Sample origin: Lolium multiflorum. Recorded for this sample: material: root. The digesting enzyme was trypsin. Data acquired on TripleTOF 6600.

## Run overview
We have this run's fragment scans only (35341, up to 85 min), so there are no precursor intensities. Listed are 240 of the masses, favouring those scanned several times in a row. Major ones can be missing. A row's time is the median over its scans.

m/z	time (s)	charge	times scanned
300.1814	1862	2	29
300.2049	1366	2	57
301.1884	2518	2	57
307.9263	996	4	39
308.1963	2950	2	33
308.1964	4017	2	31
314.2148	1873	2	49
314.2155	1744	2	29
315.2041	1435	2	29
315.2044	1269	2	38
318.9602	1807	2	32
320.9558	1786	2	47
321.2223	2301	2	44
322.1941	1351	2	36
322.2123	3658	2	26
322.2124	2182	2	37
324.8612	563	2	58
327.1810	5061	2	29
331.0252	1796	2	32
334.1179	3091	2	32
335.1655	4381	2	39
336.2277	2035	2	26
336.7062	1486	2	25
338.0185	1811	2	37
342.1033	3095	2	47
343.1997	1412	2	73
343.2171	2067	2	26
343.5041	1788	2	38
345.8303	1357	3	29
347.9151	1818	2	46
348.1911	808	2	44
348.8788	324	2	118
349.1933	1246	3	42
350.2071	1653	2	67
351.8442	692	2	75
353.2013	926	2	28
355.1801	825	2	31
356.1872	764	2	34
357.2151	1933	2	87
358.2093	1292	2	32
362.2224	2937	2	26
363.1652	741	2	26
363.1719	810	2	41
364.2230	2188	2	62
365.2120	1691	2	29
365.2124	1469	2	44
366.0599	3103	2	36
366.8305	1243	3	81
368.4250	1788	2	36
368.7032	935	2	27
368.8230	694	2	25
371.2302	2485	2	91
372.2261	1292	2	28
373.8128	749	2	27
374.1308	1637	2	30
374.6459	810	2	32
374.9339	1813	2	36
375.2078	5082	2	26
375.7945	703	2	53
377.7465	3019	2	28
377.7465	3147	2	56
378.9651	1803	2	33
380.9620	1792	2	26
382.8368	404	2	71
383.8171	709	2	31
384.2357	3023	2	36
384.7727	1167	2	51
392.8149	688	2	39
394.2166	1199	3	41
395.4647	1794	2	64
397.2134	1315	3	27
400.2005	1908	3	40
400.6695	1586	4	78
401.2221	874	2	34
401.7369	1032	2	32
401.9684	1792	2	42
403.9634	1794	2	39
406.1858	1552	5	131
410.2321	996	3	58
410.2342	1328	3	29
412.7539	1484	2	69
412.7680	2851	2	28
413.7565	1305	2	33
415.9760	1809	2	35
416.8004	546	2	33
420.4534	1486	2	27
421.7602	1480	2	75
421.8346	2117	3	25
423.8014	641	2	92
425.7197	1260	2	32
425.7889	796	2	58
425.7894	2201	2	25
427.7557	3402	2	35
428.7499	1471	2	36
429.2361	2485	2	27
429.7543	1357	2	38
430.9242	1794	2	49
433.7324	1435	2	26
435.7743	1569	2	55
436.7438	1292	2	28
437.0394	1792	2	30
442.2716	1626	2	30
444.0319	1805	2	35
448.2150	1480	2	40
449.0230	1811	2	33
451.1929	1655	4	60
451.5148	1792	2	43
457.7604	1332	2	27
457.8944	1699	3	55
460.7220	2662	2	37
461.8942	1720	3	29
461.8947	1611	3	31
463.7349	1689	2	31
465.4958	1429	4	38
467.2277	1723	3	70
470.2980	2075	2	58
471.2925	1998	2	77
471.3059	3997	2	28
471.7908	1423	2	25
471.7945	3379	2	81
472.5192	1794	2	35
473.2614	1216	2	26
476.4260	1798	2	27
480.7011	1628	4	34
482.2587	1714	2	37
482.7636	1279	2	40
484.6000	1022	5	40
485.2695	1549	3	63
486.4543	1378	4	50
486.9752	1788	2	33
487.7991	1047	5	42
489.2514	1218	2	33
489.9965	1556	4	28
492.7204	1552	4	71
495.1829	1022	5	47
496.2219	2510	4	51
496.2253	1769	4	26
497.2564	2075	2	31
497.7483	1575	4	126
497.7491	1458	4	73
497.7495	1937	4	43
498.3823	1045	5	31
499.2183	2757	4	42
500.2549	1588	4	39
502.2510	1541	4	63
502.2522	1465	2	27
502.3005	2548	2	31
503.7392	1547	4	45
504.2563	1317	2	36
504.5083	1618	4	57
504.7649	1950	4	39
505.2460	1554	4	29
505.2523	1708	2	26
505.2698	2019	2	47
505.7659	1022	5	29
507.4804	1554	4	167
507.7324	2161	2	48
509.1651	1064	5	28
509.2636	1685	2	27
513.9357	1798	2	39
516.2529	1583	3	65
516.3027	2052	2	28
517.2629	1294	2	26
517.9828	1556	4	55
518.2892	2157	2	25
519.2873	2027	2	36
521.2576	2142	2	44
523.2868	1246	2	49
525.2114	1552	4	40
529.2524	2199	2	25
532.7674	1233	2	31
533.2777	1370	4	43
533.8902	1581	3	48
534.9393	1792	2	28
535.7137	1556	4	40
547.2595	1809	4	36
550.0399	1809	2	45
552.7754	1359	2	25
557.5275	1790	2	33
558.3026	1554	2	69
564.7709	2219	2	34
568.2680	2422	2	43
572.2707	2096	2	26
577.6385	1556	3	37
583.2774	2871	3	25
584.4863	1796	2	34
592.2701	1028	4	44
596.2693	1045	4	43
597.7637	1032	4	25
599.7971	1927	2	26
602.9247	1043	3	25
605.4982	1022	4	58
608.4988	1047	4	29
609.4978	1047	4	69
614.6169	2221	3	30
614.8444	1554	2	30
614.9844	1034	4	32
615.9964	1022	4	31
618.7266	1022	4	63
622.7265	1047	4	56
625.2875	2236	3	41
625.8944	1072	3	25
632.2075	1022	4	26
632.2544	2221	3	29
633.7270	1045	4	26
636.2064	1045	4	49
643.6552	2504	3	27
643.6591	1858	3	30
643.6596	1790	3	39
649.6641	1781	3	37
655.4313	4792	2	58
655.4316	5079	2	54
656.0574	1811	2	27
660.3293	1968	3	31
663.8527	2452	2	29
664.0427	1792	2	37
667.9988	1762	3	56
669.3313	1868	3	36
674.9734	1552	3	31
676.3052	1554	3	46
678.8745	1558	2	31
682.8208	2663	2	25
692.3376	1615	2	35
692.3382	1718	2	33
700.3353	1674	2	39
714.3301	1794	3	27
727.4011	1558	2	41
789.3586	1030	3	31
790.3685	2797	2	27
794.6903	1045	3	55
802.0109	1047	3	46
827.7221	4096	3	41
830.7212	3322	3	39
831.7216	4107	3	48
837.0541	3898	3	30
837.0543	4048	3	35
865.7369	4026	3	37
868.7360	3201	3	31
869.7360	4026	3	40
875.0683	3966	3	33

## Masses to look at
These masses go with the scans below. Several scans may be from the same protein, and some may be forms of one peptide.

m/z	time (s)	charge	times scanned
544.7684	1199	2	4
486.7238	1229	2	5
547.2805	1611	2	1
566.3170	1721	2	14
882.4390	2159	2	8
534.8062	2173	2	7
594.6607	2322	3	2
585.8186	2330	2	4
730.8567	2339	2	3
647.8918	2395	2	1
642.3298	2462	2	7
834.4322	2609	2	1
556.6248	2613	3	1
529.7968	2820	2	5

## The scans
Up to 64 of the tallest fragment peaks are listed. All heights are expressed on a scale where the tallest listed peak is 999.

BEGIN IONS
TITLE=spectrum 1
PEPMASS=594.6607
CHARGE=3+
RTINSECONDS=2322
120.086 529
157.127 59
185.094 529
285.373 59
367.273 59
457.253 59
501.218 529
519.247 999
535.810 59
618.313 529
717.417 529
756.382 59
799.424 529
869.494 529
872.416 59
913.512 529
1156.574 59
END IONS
Best match: IAVITQGADPVVVAEDGK - 0.90
Matched peaks:
* 519.247 = y5
* 501.218 = y5-H2O
* 618.313 = y6
* 799.424 = y16^2+
* 869.494 = b9
* 913.512 = y9
* 457.253 = y9^2+
* 1156.574 = y12

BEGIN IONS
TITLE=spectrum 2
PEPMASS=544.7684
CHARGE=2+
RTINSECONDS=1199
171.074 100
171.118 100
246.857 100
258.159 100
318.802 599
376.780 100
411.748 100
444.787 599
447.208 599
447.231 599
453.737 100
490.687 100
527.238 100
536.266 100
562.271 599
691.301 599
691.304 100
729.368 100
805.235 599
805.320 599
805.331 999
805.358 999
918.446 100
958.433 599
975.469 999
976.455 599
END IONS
Best match: LGINEDSANR - 0.99
Matched peaks:
* 805.331 = y7
* 975.469 = y9
* 447.231 = y4
* 562.271 = y5
* 691.301 = y6
* 958.433 = y9-NH3
* 171.118 = b2
* 536.266 = precursor-NH3^2+
* 729.368 = b7
* 918.446 = y8

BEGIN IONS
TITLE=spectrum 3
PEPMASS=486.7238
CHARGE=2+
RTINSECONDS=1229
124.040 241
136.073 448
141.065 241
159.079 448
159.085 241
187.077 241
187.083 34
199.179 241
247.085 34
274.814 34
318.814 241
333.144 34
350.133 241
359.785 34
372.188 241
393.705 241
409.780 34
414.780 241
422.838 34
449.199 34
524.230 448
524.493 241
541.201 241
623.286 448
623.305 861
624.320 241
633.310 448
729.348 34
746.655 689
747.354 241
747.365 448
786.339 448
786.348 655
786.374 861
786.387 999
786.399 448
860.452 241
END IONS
Best match: GEYVDM[Dioxidation]VK - 0.40 / other - 0.60
Matched peaks:
* 623.305 = y5
* 786.374 = y6
* 159.079 = a2
* 524.230 = y4
* 187.077 = b2
* 350.133 = b3
* 541.201 = internal YVDM[Dioxidation]
* 449.199 = b4

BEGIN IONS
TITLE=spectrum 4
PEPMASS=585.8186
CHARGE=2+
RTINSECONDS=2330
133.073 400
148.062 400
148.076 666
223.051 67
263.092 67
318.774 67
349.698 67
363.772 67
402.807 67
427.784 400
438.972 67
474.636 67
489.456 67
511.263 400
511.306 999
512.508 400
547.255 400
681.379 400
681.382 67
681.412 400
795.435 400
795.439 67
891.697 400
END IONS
Best match: FDLNGIPAAPR - 0.90
Matched peaks:
* 511.306 = y5
* 547.255 = b5
* 681.412 = y7
* 795.439 = y8

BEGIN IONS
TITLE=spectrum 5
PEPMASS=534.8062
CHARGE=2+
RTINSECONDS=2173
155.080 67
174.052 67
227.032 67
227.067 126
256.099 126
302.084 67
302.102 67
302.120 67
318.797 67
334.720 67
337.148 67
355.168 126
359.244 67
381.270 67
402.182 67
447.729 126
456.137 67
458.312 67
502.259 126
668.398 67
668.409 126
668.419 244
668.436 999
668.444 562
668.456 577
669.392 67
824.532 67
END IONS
Best match: EDGVPLVAIR - 0.99
Matched peaks:
* 668.444 = y6
* 227.067 = b2-H2O
* 302.102 = b3
* 334.720 = y6^2+
* 359.244 = y3
* 458.312 = y4
* 824.532 = y8

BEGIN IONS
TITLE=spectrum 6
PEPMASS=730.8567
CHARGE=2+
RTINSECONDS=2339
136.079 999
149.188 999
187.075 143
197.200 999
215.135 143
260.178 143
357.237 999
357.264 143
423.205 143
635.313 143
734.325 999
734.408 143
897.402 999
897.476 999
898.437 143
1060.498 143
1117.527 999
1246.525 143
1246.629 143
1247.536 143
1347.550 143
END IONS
Best match: LTEGYYVM[Dioxidation]DPLK - 0.40 / other - 0.60
Matched peaks:
* 357.237 = y3
* 897.402 = y7
* 1117.527 = y9
* 215.135 = b2
* 635.313 = y5
* 1060.498 = y8
* 1246.525 = y10
* 1247.536 = y10 isotope
* 1347.550 = y11

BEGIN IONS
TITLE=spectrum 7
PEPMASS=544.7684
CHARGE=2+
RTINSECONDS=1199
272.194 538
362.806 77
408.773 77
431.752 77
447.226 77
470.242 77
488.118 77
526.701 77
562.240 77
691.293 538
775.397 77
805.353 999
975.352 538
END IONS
Best match: LGINEDSANR - 0.90
Matched peaks:
* 805.353 = y7
* 691.293 = y6
* 447.226 = y4
* 562.240 = y5

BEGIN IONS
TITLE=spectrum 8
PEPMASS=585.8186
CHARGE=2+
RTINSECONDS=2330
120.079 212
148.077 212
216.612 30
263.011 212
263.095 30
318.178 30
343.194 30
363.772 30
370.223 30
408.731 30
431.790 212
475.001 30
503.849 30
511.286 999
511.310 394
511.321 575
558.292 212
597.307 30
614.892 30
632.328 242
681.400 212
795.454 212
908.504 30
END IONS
Same precursor as scan 4 and at about the same time. Shared peaks include scan 4's y5, y7 and y8.
Best match: FDLNGIPAAPR - 0.90
Matched peaks:
* 511.310 = y5
* 120.079 = F immonium
* 681.400 = y7
* 795.454 = y8
* 263.095 = b2
* 343.194 = y3
* 908.504 = y9

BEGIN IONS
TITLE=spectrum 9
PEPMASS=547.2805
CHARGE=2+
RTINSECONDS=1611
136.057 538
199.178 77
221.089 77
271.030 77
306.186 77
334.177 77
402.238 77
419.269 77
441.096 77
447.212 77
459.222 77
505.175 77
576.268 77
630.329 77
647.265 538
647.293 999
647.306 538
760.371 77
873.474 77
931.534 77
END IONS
Best match: YGLLAEGQDK - 0.99
Matched peaks:
* 647.306 = y6
* 221.089 = b2
* 306.186 = a3
* 334.177 = b3
* 447.212 = y4
* 576.268 = y5
* 760.371 = y7
* 873.474 = y8

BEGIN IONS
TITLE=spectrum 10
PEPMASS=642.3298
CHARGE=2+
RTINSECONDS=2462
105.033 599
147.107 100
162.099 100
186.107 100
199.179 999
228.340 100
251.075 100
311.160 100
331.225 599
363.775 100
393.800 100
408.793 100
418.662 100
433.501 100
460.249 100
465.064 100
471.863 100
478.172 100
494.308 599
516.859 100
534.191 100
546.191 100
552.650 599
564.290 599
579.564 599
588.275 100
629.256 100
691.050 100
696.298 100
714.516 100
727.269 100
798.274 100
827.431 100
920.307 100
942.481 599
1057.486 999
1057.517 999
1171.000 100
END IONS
Best match: LIDDM[Dioxidation]VAYALK - 0.85 / other - 0.15
Matched peaks:
* 199.179 = a2
* 1057.486 = y9
* 331.225 = y3
* 494.308 = y4
* 942.481 = y8
* 827.431 = y7

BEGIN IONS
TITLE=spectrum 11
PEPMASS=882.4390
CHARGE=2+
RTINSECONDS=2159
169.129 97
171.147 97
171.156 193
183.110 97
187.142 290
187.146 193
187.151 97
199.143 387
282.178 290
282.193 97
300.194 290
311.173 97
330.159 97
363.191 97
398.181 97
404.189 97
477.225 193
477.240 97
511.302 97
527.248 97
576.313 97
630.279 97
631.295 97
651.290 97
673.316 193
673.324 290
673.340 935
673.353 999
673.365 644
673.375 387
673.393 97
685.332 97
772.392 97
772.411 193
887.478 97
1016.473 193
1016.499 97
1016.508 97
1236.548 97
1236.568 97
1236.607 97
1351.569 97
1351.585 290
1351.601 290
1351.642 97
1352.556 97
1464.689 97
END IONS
Best match: VVTIDGYEDVPVNSEK - 0.99
Matched peaks:
* 673.353 = y6
* 199.143 = b2
* 282.178 = b3-H2O
* 300.194 = b3
* 1351.601 = y12
* 477.225 = y4
* 772.411 = y7
* 171.147 = a2
* 311.173 = internal PVN
* 363.191 = y3
* 527.248 = internal PVNSE
* 576.313 = y5
* 887.478 = y8
* 1016.499 = y9
* 1236.568 = y11
* 1464.689 = y13

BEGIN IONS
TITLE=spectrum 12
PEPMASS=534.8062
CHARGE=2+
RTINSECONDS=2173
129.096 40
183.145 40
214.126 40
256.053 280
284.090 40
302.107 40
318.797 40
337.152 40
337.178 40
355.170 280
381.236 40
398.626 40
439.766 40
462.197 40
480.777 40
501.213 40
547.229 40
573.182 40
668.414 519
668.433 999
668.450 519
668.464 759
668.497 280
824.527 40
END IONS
Same precursor as scan 5 and at about the same time. Shared peaks include that scan's b3, y6 and y8.
Best match: EDGVPLVAIR - 0.90
Matched peaks:
* 668.450 = y6
* 284.090 = b3-H2O
* 302.107 = b3
* 824.527 = y8

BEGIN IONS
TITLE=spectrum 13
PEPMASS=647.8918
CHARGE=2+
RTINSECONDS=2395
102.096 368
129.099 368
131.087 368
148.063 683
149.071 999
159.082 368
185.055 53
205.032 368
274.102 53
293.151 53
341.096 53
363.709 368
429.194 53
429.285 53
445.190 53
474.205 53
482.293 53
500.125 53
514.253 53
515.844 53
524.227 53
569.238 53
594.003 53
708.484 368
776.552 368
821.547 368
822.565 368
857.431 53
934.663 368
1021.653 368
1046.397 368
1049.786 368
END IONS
Best match: TGDSLLLLHVVK - 0.99
Matched peaks:
* 129.099 = y1-H2O
* 159.082 = b2
* 708.484 = y6
* 821.547 = y7
* 934.663 = y8
* 1021.653 = y9
* 274.102 = b3
* 474.205 = b5
* 482.293 = y4

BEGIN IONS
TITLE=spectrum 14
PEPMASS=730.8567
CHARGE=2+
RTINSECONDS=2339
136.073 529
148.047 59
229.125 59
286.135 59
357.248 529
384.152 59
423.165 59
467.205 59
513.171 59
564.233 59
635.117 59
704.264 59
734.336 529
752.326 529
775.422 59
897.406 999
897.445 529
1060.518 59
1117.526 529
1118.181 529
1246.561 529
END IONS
Best match: LTEGYYVM[Dioxidation]DPLK - 0.40 / other - 0.60
Matched peaks:
* 136.073 = Y immonium
* 357.248 = y3
* 897.445 = y7
* 1117.526 = y9
* 1246.561 = y10
* 384.152 = internal GYY
* 1060.518 = y8

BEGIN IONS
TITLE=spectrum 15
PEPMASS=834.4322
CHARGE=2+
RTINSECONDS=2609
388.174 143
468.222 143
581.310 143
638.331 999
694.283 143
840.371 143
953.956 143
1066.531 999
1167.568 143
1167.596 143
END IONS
Best match: ATNTLTLIDSGIGM[Dioxidation]TK - 0.35 / other - 0.65
Matched peaks:
* 638.331 = y6
* 1066.531 = y10
* 388.174 = b4
* 468.222 = y4
* 581.310 = y5
* 840.371 = y8
* 1167.596 = y11

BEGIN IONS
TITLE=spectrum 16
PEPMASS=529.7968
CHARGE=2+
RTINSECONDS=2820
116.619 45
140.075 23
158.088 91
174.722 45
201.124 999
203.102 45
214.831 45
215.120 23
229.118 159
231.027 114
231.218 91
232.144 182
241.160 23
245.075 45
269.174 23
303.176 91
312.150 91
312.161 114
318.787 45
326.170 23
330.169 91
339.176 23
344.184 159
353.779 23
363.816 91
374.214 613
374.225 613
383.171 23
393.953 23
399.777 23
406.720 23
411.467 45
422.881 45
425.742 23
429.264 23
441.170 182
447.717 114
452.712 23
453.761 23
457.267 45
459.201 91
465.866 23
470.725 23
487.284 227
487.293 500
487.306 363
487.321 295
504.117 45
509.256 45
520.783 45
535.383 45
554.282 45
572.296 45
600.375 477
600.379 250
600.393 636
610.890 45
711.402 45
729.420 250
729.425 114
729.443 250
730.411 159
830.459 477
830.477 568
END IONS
Best match: DITELLAAGR - 0.99
Matched peaks:
* 201.124 = a2
* 374.214 = y4
* 830.477 = y8
* 487.293 = y5
* 600.379 = y6
* 232.144 = y2
* 229.118 = b2
* 344.184 = internal ITE
* 312.161 = b3-H2O
* 729.425 = y7
* 158.088 = y1-NH3
* 303.176 = y3
* 330.169 = b3
* 459.201 = b4
* 457.267 = internal ITEL
* 520.783 = precursor-H2O^2+
* 554.282 = b5-H2O
* 572.296 = b5
* 711.402 = y7-H2O
* 215.120 = y2-NH3
* 326.170 = internal ITE-H2O
* 406.720 = y8-H2O^2+

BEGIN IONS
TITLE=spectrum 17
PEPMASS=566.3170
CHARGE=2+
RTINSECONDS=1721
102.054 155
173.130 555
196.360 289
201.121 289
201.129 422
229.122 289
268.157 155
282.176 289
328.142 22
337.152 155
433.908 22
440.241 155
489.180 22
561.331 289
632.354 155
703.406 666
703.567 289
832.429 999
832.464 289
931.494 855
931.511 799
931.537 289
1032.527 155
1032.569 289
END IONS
Best match: VTVEAAEATLK - 0.99
Matched peaks:
* 832.429 = y8
* 931.511 = y9
* 703.406 = y7
* 173.130 = a2
* 201.121 = b2
* 229.122 = internal VE
* 282.176 = b3-H2O
* 561.331 = y5
* 1032.569 = y10
* 102.054 = E immonium
* 632.354 = y6

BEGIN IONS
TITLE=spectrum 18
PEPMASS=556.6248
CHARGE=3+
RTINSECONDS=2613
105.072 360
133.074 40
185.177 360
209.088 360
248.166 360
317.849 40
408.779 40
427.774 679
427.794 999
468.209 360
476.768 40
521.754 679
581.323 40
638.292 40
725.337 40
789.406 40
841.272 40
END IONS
Best match: ATNTLTLIDSGIGM[Dioxidation]TK - 0.35 / other - 0.65
Matched peaks:
* 248.166 = y2
* 468.209 = y4
* 638.292 = y6
* 725.337 = y7

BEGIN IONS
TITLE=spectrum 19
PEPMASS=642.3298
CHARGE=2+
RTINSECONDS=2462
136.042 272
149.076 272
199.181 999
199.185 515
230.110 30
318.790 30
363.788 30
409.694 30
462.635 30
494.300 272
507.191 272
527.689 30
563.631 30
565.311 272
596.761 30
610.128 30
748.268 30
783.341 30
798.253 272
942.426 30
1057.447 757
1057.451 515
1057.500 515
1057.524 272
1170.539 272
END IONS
Best match: LIDDM[Dioxidation]VAYALK - 0.40 / other - 0.60
Matched peaks:
* 199.181 = a2
* 1057.500 = y9
* 494.300 = y4
* 1170.539 = y10
* 942.426 = y8

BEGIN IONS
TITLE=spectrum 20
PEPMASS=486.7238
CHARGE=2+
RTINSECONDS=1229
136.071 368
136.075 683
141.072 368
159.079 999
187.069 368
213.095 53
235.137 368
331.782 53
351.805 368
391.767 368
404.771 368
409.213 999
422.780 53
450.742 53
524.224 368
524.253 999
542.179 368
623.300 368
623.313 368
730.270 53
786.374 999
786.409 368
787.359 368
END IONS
Best match: GEYVDM[Dioxidation]VK - 0.85 / other - 0.15
Matched peaks:
* 159.079 = a2
* 409.213 = y3
* 524.253 = y4
* 786.374 = y6
* 136.075 = Y immonium
* 187.069 = b2
* 623.313 = y5

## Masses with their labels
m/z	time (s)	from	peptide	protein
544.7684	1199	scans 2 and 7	LGINEDSANR	Histidine kinase/HSP90-like ATPase domain-containing protein (A0AAD8QNP0)
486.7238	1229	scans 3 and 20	GEYVDM[Dioxidation]VK	Uncharacterized protein (A0AAD8SIP5)
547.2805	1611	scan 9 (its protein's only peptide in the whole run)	YGLLAEGQDK	30S ribosomal protein S4, chloroplastic (A0AAD8VY28) (rests on one peptide)
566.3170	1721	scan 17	VTVEAAEATLK	Isocitrate dehydrogenase [NADP] (A0AAD8SXE8)
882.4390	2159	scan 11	VVTIDGYEDVPVNSEK	Oryzain alpha chain (A0AAD8TMI5)
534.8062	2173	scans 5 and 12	EDGVPLVAIR	Glutamate decarboxylase (A0AAD8QRR4)
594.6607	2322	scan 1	IAVITQGADPVVVAEDGK	Adenosine kinase (A0AAD8VUF9)
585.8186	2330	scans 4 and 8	FDLNGIPAAPR	Uncharacterized protein (A0AAD8R341)
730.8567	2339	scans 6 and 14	LTEGYYVM[Dioxidation]DPLK (only a guess)	Glutamate decarboxylase (A0AAD8QRR4), if the peptide is right
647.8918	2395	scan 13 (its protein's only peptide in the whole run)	TGDSLLLLHVVK	UspA domain-containing protein (A0AAD8TSU3) (rests on one peptide)
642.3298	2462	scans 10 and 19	LIDDM[Dioxidation]VAYALK	Isocitrate dehydrogenase [NADP] (A0AAD8SXE8)
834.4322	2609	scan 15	ATNTLTLIDSGIGM[Dioxidation]TK (only a guess)	Histidine kinase/HSP90-like ATPase domain-containing protein (A0AAD8QNP0), if the peptide is right
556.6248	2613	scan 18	ATNTLTLIDSGIGM[Dioxidation]TK (only a guess)	Histidine kinase/HSP90-like ATPase domain-containing protein (A0AAD8QNP0), if the peptide is right
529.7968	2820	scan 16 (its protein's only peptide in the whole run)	DITELLAAGR	Uncharacterized protein (A0AAD8QWU8) (rests on one peptide)

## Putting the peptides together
- Scans 10 and 17: 2 peptides of Isocitrate dehydrogenase [NADP] (QYE76_054295, A0AAD8SXE8). These scans cover residues 119-129 and 311-321 of its 473 residues. Scan 19 may belong here too.